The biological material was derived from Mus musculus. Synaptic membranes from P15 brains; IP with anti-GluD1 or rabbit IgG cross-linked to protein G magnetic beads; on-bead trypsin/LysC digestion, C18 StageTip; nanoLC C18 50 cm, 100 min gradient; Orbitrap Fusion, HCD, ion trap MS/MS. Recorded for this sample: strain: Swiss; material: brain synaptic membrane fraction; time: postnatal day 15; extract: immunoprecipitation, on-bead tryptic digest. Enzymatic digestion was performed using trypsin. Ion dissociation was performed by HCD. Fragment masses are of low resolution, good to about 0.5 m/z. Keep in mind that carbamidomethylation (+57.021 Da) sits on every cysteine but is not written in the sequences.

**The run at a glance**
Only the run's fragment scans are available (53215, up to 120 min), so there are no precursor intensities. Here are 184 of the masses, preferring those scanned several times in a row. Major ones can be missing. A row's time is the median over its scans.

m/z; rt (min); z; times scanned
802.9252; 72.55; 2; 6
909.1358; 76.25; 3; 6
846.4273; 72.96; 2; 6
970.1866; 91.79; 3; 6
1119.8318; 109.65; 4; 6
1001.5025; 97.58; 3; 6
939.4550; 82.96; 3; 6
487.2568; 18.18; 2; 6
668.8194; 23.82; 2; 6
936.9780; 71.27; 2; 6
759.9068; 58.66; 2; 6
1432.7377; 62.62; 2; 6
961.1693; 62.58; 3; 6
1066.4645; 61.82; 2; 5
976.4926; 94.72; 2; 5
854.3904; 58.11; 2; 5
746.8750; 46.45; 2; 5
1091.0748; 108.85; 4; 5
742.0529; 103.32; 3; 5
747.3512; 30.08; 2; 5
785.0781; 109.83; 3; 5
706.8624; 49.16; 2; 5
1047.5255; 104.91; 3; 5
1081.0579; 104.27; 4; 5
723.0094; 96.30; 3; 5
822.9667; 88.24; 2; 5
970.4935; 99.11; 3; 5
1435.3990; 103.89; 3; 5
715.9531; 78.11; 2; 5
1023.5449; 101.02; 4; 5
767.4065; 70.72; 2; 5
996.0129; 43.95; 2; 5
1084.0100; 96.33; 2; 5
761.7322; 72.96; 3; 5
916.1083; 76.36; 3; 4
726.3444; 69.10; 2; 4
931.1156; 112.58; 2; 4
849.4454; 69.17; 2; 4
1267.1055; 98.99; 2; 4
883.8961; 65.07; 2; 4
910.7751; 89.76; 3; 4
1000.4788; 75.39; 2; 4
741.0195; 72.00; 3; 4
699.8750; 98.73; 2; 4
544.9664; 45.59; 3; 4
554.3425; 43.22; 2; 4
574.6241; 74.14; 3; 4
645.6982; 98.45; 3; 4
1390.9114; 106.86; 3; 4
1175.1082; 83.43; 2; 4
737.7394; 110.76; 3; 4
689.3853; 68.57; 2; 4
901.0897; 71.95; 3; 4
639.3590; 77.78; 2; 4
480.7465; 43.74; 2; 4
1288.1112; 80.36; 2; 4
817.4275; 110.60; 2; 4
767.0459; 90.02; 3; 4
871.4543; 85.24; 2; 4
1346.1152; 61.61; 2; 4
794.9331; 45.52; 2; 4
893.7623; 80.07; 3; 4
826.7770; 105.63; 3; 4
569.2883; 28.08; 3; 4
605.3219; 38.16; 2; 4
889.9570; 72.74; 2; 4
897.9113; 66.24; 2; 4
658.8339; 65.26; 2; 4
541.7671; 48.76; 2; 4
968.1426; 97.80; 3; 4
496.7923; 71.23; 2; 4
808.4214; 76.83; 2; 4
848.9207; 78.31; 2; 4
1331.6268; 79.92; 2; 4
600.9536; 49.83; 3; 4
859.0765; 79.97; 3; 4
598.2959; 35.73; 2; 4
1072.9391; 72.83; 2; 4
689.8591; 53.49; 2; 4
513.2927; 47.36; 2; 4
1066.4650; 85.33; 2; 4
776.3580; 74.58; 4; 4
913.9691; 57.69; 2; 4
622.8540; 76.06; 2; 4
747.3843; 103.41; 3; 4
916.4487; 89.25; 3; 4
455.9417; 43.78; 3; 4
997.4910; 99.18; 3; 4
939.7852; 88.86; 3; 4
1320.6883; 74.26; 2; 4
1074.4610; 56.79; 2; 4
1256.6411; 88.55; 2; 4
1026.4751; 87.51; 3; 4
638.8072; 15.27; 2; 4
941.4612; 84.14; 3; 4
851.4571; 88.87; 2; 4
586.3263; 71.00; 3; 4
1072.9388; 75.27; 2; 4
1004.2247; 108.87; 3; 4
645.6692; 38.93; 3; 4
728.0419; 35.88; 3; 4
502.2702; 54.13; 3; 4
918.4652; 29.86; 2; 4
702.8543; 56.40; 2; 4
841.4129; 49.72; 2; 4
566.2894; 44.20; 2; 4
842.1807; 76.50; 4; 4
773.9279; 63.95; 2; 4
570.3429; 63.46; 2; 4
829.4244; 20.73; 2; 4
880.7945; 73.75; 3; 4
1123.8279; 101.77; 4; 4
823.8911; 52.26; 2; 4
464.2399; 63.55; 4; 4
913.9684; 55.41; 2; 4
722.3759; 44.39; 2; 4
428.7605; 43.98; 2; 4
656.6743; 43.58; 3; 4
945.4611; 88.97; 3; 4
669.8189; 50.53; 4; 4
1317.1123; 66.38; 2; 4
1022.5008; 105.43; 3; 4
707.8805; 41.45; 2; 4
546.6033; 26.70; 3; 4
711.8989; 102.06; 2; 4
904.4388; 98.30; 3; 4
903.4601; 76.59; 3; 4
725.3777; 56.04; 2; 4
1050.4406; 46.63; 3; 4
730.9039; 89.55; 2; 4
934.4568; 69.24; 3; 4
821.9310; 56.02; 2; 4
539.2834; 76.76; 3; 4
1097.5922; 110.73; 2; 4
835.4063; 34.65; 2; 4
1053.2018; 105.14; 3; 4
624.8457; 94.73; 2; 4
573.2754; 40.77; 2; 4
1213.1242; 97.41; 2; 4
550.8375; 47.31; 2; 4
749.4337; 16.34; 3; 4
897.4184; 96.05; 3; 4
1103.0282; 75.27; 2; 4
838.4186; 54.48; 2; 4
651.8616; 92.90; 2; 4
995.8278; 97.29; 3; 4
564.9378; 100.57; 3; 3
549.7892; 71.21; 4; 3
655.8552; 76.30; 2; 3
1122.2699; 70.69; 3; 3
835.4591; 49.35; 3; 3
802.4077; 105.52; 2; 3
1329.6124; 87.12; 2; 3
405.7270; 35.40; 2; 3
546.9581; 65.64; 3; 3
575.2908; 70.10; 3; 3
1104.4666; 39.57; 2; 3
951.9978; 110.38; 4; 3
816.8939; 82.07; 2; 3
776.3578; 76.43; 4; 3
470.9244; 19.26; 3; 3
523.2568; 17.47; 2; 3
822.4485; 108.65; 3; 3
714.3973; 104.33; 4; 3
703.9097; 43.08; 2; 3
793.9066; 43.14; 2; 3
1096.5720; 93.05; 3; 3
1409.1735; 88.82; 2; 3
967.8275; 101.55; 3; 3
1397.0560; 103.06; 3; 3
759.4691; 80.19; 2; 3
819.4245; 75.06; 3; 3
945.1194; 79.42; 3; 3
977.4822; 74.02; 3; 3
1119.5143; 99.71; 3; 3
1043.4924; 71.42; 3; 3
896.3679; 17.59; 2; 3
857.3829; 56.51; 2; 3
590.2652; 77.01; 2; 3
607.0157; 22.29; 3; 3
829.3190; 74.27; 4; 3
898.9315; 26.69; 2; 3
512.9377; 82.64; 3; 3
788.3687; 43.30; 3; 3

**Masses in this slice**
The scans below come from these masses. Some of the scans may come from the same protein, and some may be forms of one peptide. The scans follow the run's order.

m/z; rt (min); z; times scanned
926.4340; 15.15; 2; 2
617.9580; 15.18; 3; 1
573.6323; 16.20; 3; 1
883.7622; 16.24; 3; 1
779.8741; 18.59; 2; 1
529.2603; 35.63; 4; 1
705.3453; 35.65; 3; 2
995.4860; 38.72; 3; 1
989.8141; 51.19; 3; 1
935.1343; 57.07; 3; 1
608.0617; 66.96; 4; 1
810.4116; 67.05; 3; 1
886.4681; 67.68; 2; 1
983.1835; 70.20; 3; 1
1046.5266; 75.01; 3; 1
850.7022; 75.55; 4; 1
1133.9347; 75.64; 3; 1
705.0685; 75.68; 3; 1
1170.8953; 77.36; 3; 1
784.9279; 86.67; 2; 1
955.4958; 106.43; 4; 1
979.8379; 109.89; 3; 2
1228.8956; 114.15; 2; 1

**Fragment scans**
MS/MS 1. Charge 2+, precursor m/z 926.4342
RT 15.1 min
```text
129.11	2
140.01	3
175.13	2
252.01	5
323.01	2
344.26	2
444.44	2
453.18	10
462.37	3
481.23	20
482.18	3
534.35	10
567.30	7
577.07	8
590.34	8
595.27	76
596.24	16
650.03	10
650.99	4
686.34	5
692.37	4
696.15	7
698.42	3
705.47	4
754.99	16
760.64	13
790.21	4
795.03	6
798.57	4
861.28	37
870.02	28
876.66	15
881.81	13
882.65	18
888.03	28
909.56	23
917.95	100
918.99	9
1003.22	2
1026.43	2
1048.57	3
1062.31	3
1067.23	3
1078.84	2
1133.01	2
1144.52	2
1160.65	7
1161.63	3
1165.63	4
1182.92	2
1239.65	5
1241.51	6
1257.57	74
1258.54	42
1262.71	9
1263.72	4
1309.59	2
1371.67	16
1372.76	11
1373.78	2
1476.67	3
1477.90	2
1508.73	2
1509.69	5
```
First choice: ASNAHNPPSDRDKESNI, very strong
From: Monocarboxylate transporter 2 (Slc16a7, O70451)
Interpreted peaks: 462.37: y4; 590.34: y5; 705.47: y6; 1160.65: y10; 1257.57: y11; 1371.67: y12; 686.34: y12^2+; 1508.73: y13; 754.99: y13^2+; 344.26: b4; 481.23: b5; 595.27: b6; 692.37: b7; 1262.71: b12; 760.64: b14^2+; 1239.65: y11-H2O; 453.18: a5; 567.30: a6; 861.28: y7 or b16^2+; 482.18: b5 isotope; 596.24: b6 isotope; 1161.63: y10 isotope; 1258.54: y11 isotope; 1263.72: b12 isotope; 1372.76: y12 isotope

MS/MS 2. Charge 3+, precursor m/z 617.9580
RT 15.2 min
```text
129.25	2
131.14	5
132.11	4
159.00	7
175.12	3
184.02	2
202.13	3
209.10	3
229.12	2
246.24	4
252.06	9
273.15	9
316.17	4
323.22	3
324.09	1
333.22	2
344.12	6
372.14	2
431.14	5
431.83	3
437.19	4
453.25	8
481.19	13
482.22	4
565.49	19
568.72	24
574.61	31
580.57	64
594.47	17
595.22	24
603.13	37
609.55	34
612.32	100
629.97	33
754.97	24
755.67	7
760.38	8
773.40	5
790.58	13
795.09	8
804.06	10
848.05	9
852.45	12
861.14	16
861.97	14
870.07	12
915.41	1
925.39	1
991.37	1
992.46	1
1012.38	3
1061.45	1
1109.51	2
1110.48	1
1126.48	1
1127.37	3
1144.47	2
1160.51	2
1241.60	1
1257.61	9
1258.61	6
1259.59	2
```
Same neutral mass as scan 1, at another charge and at about the same time. Recurring here: that scan's b4, b5, b6, b14^2+, y10, y11 and y13^2+.
First choice: ASNAHNPPSDRDKESNI, very strong
From: Monocarboxylate transporter 2 (Slc16a7, O70451)
Interpreted peaks: 246.24: y2; 333.22: y3; 431.14: y7^2+; 1160.51: y10; 580.57: y10^2+; 1257.61: y11; 754.97: y13^2+; 790.58: y14^2+; 594.47: y16^3+; 159.00: b2; 273.15: b3; 344.12: b4; 481.19: b5; 595.22: b6; 991.37: b10; 760.38: b14^2+; 804.06: b15^2+; 861.14: b16^2+; 229.12: y2-NH3; 131.14: a2; 453.25: a5; 565.49: y15^3+ or b11-H2O^2+; 574.61: b11^2+ or b16^3+; 612.32: parent-H2O^3+; 482.22: b5 isotope; 1258.61: y11 isotope

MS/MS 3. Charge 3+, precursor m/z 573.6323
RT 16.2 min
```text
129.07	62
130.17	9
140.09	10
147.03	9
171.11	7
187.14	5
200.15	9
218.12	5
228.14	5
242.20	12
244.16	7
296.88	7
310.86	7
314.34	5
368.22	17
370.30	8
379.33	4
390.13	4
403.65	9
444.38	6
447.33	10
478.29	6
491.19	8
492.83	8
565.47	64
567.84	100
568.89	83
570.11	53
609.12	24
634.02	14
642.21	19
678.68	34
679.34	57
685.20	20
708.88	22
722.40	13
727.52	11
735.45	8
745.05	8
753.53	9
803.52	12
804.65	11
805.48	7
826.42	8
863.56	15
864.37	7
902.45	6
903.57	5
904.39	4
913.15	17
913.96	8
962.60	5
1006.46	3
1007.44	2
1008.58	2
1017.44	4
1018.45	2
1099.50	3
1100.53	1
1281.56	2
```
First choice: LGHRGVDASGETTYKK, very strong
From: Phosphatidylinositol 4-phosphate 5-kinase type-1 gamma (Pip5k1c, O70161)
Interpreted peaks: 147.03: y1; 826.42: y7; 492.83: y9^2+; 1099.50: y10; 803.52: y15^2+; 171.11: b2; 310.86: b6^2+; 735.45: b7; 368.22: b7^2+; 403.65: b8^2+; 1281.56: b13; 129.07: y1-H2O; 447.33: b9^2+ or b4-NH3; 567.84: parent-H2O^3+; 1100.53: y10 isotope

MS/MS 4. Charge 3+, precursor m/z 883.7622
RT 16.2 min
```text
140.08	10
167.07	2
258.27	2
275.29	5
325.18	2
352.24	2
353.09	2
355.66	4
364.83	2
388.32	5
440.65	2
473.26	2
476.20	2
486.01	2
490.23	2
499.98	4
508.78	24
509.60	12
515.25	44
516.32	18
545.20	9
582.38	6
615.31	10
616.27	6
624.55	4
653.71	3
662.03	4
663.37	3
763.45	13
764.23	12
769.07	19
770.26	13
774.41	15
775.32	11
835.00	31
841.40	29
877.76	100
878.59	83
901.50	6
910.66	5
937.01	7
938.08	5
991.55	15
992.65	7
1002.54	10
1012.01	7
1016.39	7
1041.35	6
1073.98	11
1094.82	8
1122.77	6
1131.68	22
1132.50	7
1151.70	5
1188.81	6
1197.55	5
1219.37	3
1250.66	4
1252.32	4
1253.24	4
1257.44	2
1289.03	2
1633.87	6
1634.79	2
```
First choice: RRTQSSGQDGRPQEEPHAEDLQK, strong
From: Phosphatidylinositol 4-phosphate 5-kinase type-1 gamma (Pip5k1c, O70161)
Interpreted peaks: 275.29: y2; 388.32: y3; 1633.87: y14; 901.50: b8; 1016.39: b9; 508.78: b9^2+; 1073.98: b19^2+; 1131.68: b20^2+; 1252.32: b22^2+; 835.00: b22^3+; 258.27: y2-NH3; 615.31: b11^2+ or y5-NH3; 877.76: parent-H2O^3+; 1634.79: y14 isotope

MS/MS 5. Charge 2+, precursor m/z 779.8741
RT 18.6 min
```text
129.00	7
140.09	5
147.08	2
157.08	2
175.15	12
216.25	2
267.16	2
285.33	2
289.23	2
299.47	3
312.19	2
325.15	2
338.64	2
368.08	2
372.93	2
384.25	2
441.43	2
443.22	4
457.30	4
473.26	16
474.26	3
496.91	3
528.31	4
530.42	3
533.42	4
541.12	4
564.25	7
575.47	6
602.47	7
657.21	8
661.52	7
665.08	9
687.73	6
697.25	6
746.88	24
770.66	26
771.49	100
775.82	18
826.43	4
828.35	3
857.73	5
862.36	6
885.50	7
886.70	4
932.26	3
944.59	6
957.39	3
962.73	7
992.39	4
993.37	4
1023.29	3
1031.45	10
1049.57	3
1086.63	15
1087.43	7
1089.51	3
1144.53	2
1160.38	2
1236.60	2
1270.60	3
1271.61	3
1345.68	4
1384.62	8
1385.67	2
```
First choice: SASHASREMEALNR, very strong
From: Monocarboxylate transporter 2 (Slc16a7, O70451)
Interpreted peaks: 175.15: y1; 289.23: y2; 473.26: y4; 862.36: y7; 657.21: y11^2+; 541.12: b6; 697.25: b7; 826.43: b8; 957.39: b9; 1086.63: b10; 1270.60: b12; 1384.62: b13; 157.08: y1-H2O; 384.25: y3-H2O; 770.66: parent-H2O^2+; 474.26: y4 isotope; 1271.61: b12 isotope; 1385.67: b13 isotope

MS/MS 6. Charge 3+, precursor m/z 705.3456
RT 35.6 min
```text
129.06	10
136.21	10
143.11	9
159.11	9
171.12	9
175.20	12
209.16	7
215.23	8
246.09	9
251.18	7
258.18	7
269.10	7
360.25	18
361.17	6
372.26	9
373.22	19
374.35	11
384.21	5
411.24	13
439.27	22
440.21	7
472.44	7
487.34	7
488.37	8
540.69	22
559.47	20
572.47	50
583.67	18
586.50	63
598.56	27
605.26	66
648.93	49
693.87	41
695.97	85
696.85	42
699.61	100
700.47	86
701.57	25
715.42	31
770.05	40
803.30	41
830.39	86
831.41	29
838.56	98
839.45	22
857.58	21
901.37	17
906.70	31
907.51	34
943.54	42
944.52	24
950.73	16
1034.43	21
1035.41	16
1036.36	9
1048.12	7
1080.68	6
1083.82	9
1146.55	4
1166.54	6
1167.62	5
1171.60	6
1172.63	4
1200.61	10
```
First choice: GLMHHLTEDHLDLNNAQR, very strong
From: Myocyte-specific enhancer factor 2D (Mef2d, Q63943)
Interpreted peaks: 175.20: y1; 488.37: y4; 715.42: y6; 830.39: y7; 943.54: y8; 472.44: y8^2+; 1080.68: y9; 540.69: y9^2+; 598.56: y10^2+; 770.05: y13^2+; 838.56: y14^2+; 559.47: y14^3+; 605.26: y15^3+; 648.93: y16^3+; 171.12: b2; 439.27: b4; 1034.43: b9; 1171.60: b10; 586.50: b10^2+; 906.70: b16^2+; 901.37: b8-H2O; 143.11: a2; 411.24: a4; 699.61: parent-H2O^3+; 440.21: b4 isotope; 831.41: y7 isotope; 944.52: y8 isotope; 1035.41: b9 isotope; 1172.63: b10 isotope

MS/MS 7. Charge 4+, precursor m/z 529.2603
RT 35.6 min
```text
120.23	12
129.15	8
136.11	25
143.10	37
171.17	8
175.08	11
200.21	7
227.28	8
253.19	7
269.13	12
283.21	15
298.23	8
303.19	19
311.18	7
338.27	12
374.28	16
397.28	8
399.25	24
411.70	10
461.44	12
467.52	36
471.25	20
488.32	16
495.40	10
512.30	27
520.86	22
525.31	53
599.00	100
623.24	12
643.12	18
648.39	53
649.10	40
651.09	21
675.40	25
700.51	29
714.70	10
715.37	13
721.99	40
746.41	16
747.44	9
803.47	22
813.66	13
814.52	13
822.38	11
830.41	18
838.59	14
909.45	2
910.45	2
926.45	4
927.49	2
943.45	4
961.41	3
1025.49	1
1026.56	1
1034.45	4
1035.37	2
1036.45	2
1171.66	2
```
The same neutral mass as scan 6, in a different charge state and at about the same time. Shared peaks include that scan's b10, y1, y4, y6, y7, y8, y14^2+ and y16^3+.
First choice: GLMHHLTEDHLDLNNAQR, very strong
From: Myocyte-specific enhancer factor 2D (Mef2d, Q63943)
Interpreted peaks: 175.08: y1; 303.19: y2; 374.28: y3; 488.32: y4; 715.37: y6; 830.41: y7; 943.45: y8; 399.25: y10^3+; 838.59: y14^2+; 649.10: y16^3+; 171.17: b2; 1034.45: b9; 1171.66: b10; 643.12: b11^2+; 700.51: b12^2+; 467.52: b12^3+; 471.25: y4-NH3; 926.45: y8-NH3; 961.41: b17-H2O^2+; 143.10: a2; 927.49: y8-NH3 isotope; 1035.37: b9 isotope

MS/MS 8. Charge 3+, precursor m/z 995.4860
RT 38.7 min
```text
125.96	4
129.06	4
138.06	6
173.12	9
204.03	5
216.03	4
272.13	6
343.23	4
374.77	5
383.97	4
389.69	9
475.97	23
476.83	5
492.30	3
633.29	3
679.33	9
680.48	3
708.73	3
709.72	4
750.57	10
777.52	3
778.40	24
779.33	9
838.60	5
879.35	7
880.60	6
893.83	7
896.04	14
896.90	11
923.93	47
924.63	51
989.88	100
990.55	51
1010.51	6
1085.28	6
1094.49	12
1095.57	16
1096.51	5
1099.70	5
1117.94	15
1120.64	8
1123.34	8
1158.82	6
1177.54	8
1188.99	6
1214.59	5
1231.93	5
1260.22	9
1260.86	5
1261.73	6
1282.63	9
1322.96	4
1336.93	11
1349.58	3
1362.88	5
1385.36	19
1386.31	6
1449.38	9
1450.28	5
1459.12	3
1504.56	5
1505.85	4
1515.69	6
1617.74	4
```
First choice: QSPPLAGREEEPGLGDSGIQSTPGSGHAPR, strong
From: Palmitoyltransferase ZDHHC5 (Zdhhc5, Q8VDZ4)
Interpreted peaks: 272.13: y2; 343.23: y3; 778.40: y8; 389.69: y8^2+; 879.35: y9; 1094.49: y11; 896.04: y19^2+; 1231.93: y25^2+; 1336.93: y27^2+; 1385.36: y28^2+; 923.93: y28^3+; 216.03: b2; 838.60: y18-H2O^2+; 1177.54: b11-NH3; 880.60: b18-H2O^2+; 989.88: parent-H2O^3+; 779.33: y8 isotope

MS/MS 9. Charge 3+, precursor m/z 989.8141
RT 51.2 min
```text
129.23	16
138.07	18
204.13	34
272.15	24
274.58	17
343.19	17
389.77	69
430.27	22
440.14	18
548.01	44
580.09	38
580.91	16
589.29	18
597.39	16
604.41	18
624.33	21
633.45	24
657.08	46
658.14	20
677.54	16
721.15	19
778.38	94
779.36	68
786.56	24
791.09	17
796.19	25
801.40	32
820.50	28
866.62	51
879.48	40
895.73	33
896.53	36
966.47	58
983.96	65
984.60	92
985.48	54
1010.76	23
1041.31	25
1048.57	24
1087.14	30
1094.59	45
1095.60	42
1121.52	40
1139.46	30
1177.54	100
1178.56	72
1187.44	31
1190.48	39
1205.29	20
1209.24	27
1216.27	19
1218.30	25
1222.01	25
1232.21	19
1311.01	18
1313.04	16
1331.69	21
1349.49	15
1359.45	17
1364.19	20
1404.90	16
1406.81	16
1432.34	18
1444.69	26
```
Against scan 8, the neutral mass is about 17.02 Da lighter. Recurring here: that scan's y2, y3, y8, y8^2+, y9, y11 and y19^2+.
First choice: (pyro)-QSPPLAGREEEPGLGDSGIQSTPGSGHAPR, strong
From: Palmitoyltransferase ZDHHC5 (Zdhhc5, Q8VDZ4)
Interpreted peaks: 272.15: y2; 343.19: y3; 624.33: y6; 778.38: y8; 389.77: y8^2+; 879.48: y9; 440.14: y9^2+; 966.47: y10; 1094.59: y11; 548.01: y11^2+; 604.41: y12^2+; 895.73: y19^2+; 1048.57: b10; 1177.54: b11; 589.29: b11^2+; 1331.69: b13; 1444.69: b14; 1216.27: b25^2+; 1313.04: b27^2+; 983.96: parent-H2O^3+; 1178.56: b11 isotope

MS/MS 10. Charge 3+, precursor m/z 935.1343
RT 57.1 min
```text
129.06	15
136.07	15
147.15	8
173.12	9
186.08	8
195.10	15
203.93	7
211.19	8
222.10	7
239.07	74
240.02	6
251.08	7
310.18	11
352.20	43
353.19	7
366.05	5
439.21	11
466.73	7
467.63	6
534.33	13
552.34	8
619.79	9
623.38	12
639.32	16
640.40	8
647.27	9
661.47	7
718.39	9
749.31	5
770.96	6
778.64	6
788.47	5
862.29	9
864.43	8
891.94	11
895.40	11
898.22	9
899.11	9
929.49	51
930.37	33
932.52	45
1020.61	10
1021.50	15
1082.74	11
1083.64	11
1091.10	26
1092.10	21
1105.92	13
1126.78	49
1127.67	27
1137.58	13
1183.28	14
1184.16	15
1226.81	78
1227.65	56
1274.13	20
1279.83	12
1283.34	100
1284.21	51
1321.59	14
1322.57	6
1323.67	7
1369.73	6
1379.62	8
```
First choice: THLSLATNEDSSLLGKDSPPTPTMYK, very strong
From: Palmitoyltransferase ZDHHC5 (Zdhhc5, Q8VDZ4)
Interpreted peaks: 147.15: y1; 310.18: y2; 639.32: y5; 1021.50: y9; 1321.59: y12; 661.47: y12^2+; 1091.10: y20^2+; 1126.78: y21^2+; 1183.28: y22^2+; 1226.81: y23^2+; 1283.34: y24^2+; 239.07: b2; 352.20: b3; 439.21: b4; 552.34: b5; 623.38: b6; 1369.73: b13; 891.94: b17^2+; 129.06: y1-H2O; 1274.13: y24-H2O^2+; 222.10: b2-NH3; 534.33: b5-H2O; 211.19: a2; 929.49: parent-H2O^3+; 136.07: Y immonium; 353.19: b3 isotope; 640.40: y5 isotope; 1322.57: y12 isotope

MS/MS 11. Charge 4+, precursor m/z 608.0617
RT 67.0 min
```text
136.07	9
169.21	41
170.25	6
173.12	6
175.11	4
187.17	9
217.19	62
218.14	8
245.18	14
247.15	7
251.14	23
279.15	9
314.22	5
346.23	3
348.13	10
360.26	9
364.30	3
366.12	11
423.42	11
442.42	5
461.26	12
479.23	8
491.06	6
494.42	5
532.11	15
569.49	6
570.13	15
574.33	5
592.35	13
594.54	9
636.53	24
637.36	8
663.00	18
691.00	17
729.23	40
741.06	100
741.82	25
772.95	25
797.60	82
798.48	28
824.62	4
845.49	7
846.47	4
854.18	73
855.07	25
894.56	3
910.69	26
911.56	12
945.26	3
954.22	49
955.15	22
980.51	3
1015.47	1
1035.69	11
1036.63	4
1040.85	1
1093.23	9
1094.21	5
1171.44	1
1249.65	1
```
First choice: IMDYSLLLGVHNIDQQERER, very strong
From: Phosphatidylinositol 4-phosphate 5-kinase type-1 gamma (Pip5k1c, O70161)
Interpreted peaks: 175.11: y1; 845.49: y6; 423.42: y6^2+; 594.54: y9^2+; 663.00: y10^2+; 741.06: y12^2+; 494.42: y12^3+; 797.60: y13^2+; 532.11: y13^3+; 854.18: y14^2+; 910.69: y15^2+; 954.22: y16^2+; 636.53: y16^3+; 1035.69: y17^2+; 691.00: y17^3+; 1093.23: y18^2+; 729.23: y18^3+; 772.95: y19^3+; 245.18: b2; 360.26: b3; 592.35: b5-H2O; 217.19: a2; 136.07: Y immonium; 846.47: y6 isotope

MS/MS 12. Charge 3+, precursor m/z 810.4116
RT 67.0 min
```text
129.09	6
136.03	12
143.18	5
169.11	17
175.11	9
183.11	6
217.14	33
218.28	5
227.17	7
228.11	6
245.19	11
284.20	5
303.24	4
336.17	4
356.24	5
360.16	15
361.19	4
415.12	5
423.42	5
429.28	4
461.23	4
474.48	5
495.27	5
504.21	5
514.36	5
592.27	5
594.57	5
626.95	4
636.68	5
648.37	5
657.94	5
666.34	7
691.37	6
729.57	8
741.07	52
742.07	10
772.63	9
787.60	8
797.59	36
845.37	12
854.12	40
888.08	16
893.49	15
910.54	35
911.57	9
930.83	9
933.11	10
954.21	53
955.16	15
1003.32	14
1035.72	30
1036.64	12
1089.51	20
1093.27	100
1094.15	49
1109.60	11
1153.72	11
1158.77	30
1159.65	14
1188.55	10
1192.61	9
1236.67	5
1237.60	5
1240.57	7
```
Same neutral mass as scan 11, at another charge and at about the same time. The peaks in common include that scan's y9^2+, y12^2+, y13^2+, y14^2+, y15^2+, y16^2+, y17^2+ and y18^2+.
First choice: IMDYSLLLGVHNIDQQERER, very strong
From: Phosphatidylinositol 4-phosphate 5-kinase type-1 gamma (Pip5k1c, O70161)
Interpreted peaks: 175.11: y1; 845.37: y6; 423.42: y6^2+; 594.57: y9^2+; 741.07: y12^2+; 797.59: y13^2+; 854.12: y14^2+; 910.54: y15^2+; 954.21: y16^2+; 1035.72: y17^2+; 1093.27: y18^2+; 1158.77: y19^2+; 245.19: b2; 360.16: b3; 227.17: b2-H2O; 592.27: b5-H2O; 217.14: a2; 495.27: a4; 136.03: Y immonium; 361.19: b3 isotope

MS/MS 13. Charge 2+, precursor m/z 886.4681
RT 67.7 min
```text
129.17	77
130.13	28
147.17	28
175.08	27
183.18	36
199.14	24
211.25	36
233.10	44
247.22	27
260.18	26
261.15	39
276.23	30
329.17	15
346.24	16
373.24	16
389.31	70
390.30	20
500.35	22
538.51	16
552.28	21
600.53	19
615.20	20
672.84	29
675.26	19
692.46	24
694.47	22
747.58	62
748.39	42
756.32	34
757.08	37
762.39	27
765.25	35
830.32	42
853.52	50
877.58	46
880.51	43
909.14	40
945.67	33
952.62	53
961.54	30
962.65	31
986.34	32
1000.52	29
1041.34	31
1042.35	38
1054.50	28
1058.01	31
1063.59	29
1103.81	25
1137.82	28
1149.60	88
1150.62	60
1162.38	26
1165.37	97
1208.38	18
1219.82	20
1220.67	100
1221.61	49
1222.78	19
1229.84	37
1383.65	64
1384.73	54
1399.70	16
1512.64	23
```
First choice: LFQYASTDMDKVLLK, very strong
From: Myocyte-specific enhancer factor 2D (Mef2d, Q63943) (or a close relative)
Interpreted peaks: 147.17: y1; 260.18: y2; 373.24: y3; 600.53: y5; 961.54: y8; 1149.60: y10; 1220.67: y11; 1383.65: y12; 756.32: y13^2+; 261.15: b2; 389.31: b3; 552.28: b4; 1399.70: b12; 1512.64: b13; 129.17: y1-H2O; 233.10: a2; 692.46: y12^2+ or b6-H2O; 877.58: parent-H2O^2+; 390.30: b3 isotope; 1150.62: y10 isotope; 1221.61: y11 isotope; 1384.73: y12 isotope

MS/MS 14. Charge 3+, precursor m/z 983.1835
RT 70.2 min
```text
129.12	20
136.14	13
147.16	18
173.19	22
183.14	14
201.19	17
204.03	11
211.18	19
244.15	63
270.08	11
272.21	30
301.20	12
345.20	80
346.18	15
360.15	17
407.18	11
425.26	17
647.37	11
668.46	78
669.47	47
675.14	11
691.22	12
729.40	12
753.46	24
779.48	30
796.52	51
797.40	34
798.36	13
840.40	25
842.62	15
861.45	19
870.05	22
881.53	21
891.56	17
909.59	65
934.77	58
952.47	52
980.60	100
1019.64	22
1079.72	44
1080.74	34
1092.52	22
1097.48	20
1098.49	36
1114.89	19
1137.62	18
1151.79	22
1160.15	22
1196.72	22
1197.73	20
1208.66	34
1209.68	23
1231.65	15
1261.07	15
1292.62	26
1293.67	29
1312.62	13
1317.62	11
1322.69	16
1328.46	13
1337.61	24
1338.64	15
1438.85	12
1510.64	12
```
First choice: SISYSSQKAPSGVSETEEVALQPLLTPK selected as M+1, very strong
From: Palmitoyltransferase ZDHHC5 (Zdhhc5, Q8VDZ4)
Interpreted peaks: 147.16: y1; 244.15: y2; 345.20: y3; 668.46: y6; 796.52: y7; 909.59: y8; 980.60: y9; 1079.72: y10; 1208.66: y11; 1438.85: y13; 1097.48: y21^2+; 201.19: b2; 753.46: b7; 952.47: b9; 1292.62: b13; 870.05: b17^2+; 934.77: b18^2+; 1019.64: b20^2+; 129.12: y1-H2O; 779.48: y7-NH3; 891.56: y8-H2O; 183.14: b2-H2O; 173.19: a2 or y3^2+; 270.08: b3-H2O or b5^2+; 136.14: Y immonium; 1080.74: y10 isotope; 1209.68: y11 isotope

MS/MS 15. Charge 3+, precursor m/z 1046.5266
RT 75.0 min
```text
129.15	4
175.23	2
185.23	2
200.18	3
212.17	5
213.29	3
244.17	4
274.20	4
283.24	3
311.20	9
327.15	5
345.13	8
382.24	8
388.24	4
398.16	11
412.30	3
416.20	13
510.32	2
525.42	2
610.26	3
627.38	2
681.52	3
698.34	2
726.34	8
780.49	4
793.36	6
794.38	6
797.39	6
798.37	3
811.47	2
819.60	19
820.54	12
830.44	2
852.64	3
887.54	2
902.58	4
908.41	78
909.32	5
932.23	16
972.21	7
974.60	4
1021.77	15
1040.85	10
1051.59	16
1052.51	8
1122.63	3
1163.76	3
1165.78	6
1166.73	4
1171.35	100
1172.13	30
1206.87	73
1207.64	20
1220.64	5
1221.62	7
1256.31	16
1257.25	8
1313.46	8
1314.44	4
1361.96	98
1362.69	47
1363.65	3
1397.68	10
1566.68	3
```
First choice: TDGAAPNVAPSDVGGGGGTNRELTITWAPLSR, strong
From: Contactin-1 (Cntn1, P12960)
Interpreted peaks: 175.23: y1; 830.44: y7; 972.21: y19^2+; 1021.77: y20^2+; 681.52: y20^3+; 1122.63: y22^2+; 1171.35: y23^2+; 1206.87: y24^2+; 1256.31: y25^2+; 1313.46: y26^2+; 1361.96: y27^2+; 908.41: y27^3+; 1397.68: y28^2+; 932.23: y28^3+; 974.60: y30^3+; 274.20: b3; 345.13: b4; 416.20: b5; 627.38: b7; 726.34: b8; 797.39: b9; 244.17: y2-H2O; 525.42: y5-H2O; 327.15: b4-H2O; 398.16: b5-H2O; 610.26: b7-NH3; 698.34: a8; 1040.85: parent-H2O^3+; 798.37: b9 isotope

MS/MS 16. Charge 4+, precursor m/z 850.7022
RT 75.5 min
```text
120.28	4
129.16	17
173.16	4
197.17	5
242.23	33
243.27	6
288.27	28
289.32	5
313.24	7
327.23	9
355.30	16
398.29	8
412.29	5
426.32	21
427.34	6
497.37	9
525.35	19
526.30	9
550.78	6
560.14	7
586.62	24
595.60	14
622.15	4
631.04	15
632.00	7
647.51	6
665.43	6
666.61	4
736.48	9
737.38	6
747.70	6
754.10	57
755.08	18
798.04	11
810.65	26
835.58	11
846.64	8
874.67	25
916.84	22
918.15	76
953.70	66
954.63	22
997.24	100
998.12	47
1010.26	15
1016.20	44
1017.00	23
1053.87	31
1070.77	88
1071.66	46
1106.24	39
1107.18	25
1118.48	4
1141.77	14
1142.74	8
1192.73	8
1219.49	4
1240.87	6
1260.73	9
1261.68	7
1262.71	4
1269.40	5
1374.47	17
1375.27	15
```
First choice: GALLAVKPLGPTAAFSASQIPSEREDVQYDLR, very strong
From: Phosphatidylinositol 4-phosphate 5-kinase type-1 gamma (Pip5k1c, O70161)
Interpreted peaks: 288.27: y2; 754.10: y12^2+; 810.65: y13^2+; 874.67: y14^2+; 918.15: y15^2+; 953.70: y16^2+; 997.24: y17^2+; 1070.77: y18^2+; 1106.24: y19^2+; 1141.77: y20^2+; 1240.87: y22^2+; 1269.40: y23^2+; 1374.47: y25^2+; 916.84: y25^3+; 1016.20: y28^3+; 1053.87: y29^3+; 129.16: b2; 242.23: b3; 355.30: b4; 426.32: b5; 525.35: b6; 560.14: b12^2+; 595.60: b13^2+; 1260.73: b14; 631.04: b14^2+; 586.62: b13-H2O^2+; 398.29: a5; 497.37: a6; 835.58: a9; 327.23: b7^2+ or a4; 120.28: F immonium; 427.34: b5 isotope; 526.30: b6 isotope; 1261.68: b14 isotope

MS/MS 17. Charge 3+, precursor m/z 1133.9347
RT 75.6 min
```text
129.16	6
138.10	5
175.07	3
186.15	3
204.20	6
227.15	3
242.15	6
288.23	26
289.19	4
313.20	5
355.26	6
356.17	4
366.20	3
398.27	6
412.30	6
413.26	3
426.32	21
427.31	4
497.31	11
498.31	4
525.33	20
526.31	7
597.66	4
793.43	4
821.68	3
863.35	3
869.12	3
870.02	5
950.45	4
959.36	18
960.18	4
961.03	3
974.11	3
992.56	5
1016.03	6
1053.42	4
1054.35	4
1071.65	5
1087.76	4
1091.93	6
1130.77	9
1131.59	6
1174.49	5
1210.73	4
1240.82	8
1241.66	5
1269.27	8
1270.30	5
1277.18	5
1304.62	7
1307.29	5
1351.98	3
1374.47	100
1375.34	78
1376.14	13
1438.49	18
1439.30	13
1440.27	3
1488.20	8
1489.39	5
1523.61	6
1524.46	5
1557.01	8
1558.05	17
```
The same neutral mass as scan 16, at another charge and at about the same time. Recurring here: scan 16's b3, b4, b5, b6, y2, y22^2+, y23^2+ and y25^2+.
First choice: GALLAVKPLGPTAAFSASQIPSEREDVQYDLR, strong
From: Phosphatidylinositol 4-phosphate 5-kinase type-1 gamma (Pip5k1c, O70161)
Interpreted peaks: 175.07: y1; 288.23: y2; 793.43: y6; 1240.82: y22^2+; 1269.27: y23^2+; 1374.47: y25^2+; 1438.49: y26^2+; 959.36: y26^3+; 129.16: b2; 242.15: b3; 355.26: b4; 426.32: b5; 525.33: b6; 1557.01: b30^2+; 1304.62: y10-H2O; 398.27: a5; 497.31: a6; 427.31: b5 isotope; 526.31: b6 isotope

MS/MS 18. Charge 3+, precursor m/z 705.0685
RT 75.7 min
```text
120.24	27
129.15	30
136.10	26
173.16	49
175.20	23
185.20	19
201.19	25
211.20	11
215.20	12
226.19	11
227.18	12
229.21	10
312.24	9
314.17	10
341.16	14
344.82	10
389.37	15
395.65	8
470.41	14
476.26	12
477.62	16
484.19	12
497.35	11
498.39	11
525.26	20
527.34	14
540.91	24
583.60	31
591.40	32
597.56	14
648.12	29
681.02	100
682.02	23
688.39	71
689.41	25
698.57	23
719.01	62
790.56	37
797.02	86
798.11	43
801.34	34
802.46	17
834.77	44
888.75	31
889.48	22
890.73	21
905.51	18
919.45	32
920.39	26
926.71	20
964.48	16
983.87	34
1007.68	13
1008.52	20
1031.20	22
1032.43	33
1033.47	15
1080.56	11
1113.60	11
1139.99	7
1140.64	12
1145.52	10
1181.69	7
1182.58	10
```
First choice: KGAQIIKEVLLEAQDMAVR selected as M+1, very strong
From: Large ribosomal subunit protein uL22m (Mrpl22, Q8BU88)
Interpreted peaks: 175.20: y1; 173.16: y3^2+; 476.26: y4; 591.40: y5; 790.56: y7; 919.45: y8; 1032.43: y9; 1145.52: y10; 964.48: y17^2+; 129.15: b3^2+; 498.39: b5; 1080.56: b10; 540.91: b10^2+; 597.56: b11^2+; 229.21: a3; 1033.47: y9 isotope

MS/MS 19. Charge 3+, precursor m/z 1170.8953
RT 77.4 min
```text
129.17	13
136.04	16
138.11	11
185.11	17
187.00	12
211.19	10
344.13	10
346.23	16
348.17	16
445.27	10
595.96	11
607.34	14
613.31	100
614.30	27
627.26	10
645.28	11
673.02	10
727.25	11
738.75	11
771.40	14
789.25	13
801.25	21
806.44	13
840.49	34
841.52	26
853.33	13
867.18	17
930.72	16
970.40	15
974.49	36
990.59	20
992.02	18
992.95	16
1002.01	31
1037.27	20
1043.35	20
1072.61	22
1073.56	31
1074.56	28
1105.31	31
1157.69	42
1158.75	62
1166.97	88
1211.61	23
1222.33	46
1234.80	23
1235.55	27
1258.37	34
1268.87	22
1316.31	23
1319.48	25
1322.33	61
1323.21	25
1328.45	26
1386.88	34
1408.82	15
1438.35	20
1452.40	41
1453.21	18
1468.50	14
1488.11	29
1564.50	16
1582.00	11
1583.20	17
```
First choice: ALYSTAMESIQGGAARGEAIETDDTMGGIPAVNGR selected as M+1, strong
From: Phosphatidylinositol 4-phosphate 5-kinase type-1 gamma (Pip5k1c, O70161)
Interpreted peaks: 346.23: y3; 445.27: y4; 613.31: y6; 840.49: y9; 1072.61: y11; 1222.33: y25^2+; 1322.33: y27^2+; 1386.88: y28^2+; 1452.40: y29^2+; 1488.11: y30^2+; 1582.00: y32^2+; 185.11: b2; 348.17: b3; 607.34: b6; 1583.20: b32^2+; 1235.55: b12-NH3; 136.04: Y immonium; 614.30: y6 isotope

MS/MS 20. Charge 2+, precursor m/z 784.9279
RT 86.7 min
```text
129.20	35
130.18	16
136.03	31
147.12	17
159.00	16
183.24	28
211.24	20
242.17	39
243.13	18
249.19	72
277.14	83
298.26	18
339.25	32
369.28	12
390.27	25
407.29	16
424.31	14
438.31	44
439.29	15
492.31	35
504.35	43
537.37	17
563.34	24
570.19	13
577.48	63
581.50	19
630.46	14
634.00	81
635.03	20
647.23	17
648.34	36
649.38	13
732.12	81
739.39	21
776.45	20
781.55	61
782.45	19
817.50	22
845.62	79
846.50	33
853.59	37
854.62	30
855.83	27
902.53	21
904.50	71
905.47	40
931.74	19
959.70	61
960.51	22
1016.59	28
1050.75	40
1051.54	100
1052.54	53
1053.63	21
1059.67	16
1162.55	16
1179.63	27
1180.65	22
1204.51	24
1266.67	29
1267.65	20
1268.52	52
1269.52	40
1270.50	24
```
First choice: no confident match

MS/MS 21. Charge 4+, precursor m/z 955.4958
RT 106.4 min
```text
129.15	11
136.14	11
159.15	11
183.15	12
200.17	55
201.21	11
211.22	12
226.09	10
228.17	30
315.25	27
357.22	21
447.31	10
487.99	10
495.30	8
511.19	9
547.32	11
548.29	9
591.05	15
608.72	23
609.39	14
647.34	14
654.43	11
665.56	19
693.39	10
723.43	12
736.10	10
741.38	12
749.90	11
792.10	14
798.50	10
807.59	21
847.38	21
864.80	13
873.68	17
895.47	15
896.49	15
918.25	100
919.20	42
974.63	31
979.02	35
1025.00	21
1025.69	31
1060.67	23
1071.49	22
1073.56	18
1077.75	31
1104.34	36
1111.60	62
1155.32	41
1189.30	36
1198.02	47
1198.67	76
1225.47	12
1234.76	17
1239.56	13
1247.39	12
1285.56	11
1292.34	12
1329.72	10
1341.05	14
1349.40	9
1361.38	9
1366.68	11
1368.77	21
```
First choice: NIEMTQEDVRLIGLSATLPNYEDVATFLRVDPAK, strong
From: U5 small nuclear ribonucleoprotein 200 kDa helicase (Snrnp200, Q6P4T2)
Interpreted peaks: 315.25: y3; 798.50: y7; 918.25: y16^2+; 974.63: y17^2+; 1025.00: y18^2+; 1104.34: y20^2+; 1189.30: y22^2+; 1077.75: y29^3+; 1111.60: y30^3+; 1155.32: y31^3+; 1198.02: y32^3+; 228.17: b2; 357.22: b3; 1329.72: b11; 665.56: b11^2+; 129.15: y1-H2O; 211.22: b2-NH3; 200.17: a2 or y2-H2O; 1060.67: y19^2+ or b9; 136.14: Y immonium

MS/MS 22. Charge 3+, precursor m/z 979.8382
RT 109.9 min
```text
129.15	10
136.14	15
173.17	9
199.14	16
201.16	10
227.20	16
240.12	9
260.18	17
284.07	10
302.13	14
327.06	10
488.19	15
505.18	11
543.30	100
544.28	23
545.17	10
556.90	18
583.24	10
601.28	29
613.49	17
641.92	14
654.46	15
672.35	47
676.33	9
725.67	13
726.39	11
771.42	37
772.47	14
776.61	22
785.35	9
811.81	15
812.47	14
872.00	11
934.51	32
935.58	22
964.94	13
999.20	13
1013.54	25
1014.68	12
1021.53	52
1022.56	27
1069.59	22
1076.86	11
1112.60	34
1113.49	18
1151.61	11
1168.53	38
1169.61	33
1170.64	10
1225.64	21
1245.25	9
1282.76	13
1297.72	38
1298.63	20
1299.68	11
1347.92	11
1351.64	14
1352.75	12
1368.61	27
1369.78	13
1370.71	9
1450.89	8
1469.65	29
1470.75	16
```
First choice: LISGTEPDSLVLGSVTAEFSYVEPGELK, very strong
From: C2 domain-containing protein 2 (C2cd2, E9Q3C1)
Interpreted peaks: 260.18: y2; 543.30: y5; 672.35: y6; 771.42: y7; 934.51: y8; 1021.53: y9; 1168.53: y10; 1297.72: y11; 1368.61: y12; 1469.65: y13; 227.20: b2; 601.28: b6; 1013.54: b10; 1112.60: b11; 556.90: b11^2+; 1225.64: b12; 613.49: b12^2+; 1282.76: b13; 129.15: y1-H2O; 583.24: b6-H2O; 199.14: a2; 776.61: b16-H2O^2+ or y14-NH3^2+; 136.14: Y immonium; 544.28: y5 isotope; 772.47: y7 isotope; 935.58: y8 isotope; 1014.68: b10 isotope; 1022.56: y9 isotope; 1113.49: b11 isotope; 1169.61: y10 isotope; 1298.63: y11 isotope; 1470.75: y13 isotope

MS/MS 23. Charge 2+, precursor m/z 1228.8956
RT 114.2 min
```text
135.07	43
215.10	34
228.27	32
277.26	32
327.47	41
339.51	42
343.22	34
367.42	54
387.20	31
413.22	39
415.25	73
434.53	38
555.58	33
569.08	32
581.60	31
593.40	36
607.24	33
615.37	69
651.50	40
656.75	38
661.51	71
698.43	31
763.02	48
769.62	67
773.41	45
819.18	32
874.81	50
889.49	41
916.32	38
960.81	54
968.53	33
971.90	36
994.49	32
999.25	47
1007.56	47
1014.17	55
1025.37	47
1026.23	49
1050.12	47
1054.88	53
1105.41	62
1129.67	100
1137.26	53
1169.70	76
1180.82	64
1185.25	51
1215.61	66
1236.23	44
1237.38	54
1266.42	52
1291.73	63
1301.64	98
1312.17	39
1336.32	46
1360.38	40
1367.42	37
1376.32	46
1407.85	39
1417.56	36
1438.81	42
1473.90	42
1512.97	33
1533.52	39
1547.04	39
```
First choice: unassigned

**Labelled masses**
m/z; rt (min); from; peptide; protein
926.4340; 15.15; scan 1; ASNAHNPPSDRDKESNI; Slc16a7
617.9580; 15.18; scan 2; ASNAHNPPSDRDKESNI; Slc16a7
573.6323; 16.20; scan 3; LGHRGVDASGETTYKK; Pip5k1c
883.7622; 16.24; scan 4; RRTQSSGQDGRPQEEPHAEDLQK; Pip5k1c
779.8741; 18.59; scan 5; SASHASREMEALNR; Slc16a7
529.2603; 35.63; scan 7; GLMHHLTEDHLDLNNAQR; Mef2d
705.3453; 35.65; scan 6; GLMHHLTEDHLDLNNAQR; Mef2d
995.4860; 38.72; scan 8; QSPPLAGREEEPGLGDSGIQSTPGSGHAPR; Zdhhc5
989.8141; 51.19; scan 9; (pyro)-QSPPLAGREEEPGLGDSGIQSTPGSGHAPR; Zdhhc5
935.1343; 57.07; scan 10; THLSLATNEDSSLLGKDSPPTPTMYK; Zdhhc5
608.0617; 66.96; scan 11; IMDYSLLLGVHNIDQQERER; Pip5k1c
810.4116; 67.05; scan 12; IMDYSLLLGVHNIDQQERER; Pip5k1c
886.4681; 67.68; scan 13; LFQYASTDMDKVLLK; Mef2d (or a close relative)
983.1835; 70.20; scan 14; SISYSSQKAPSGVSETEEVALQPLLTPK selected as M+1; Zdhhc5
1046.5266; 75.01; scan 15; TDGAAPNVAPSDVGGGGGTNRELTITWAPLSR; Cntn1
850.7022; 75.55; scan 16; GALLAVKPLGPTAAFSASQIPSEREDVQYDLR; Pip5k1c
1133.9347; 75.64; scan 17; GALLAVKPLGPTAAFSASQIPSEREDVQYDLR; Pip5k1c
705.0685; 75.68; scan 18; KGAQIIKEVLLEAQDMAVR selected as M+1; Mrpl22
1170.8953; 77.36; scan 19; ALYSTAMESIQGGAARGEAIETDDTMGGIPAVNGR selected as M+1; Pip5k1c
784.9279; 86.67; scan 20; unknown; -
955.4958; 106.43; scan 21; NIEMTQEDVRLIGLSATLPNYEDVATFLRVDPAK; Snrnp200
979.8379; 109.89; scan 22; LISGTEPDSLVLGSVTAEFSYVEPGELK; C2cd2
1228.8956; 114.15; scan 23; unknown; -

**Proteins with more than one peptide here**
- Scans 1, 2 and 5: 2 peptides of Monocarboxylate transporter 2 (Slc16a7, O70451). These scans cover residues 445-458 and 468-484 of its 484 residues.
- Scans 3, 4, 11, 12, 16, 17 and 19: 5 peptides of Phosphatidylinositol 4-phosphate 5-kinase type-1 gamma (Pip5k1c, O70161). These scans cover residues 58-73, 314-333, 352-386, 460-491 and 550-572 of its 661 residues.
- Scans 6, 7 and 13: 2 peptides of Myocyte-specific enhancer factor 2D (Mef2d, Q63943). These scans cover residues 54-68 and 280-297 of its 514 residues. 1 of the peptides could also come from a close relative.
- Scans 8, 9, 10 and 14: 3 peptides of Palmitoyltransferase ZDHHC5 (Zdhhc5, Q8VDZ4). These scans cover residues 328-353, 553-582 and 634-661 of its 715 residues.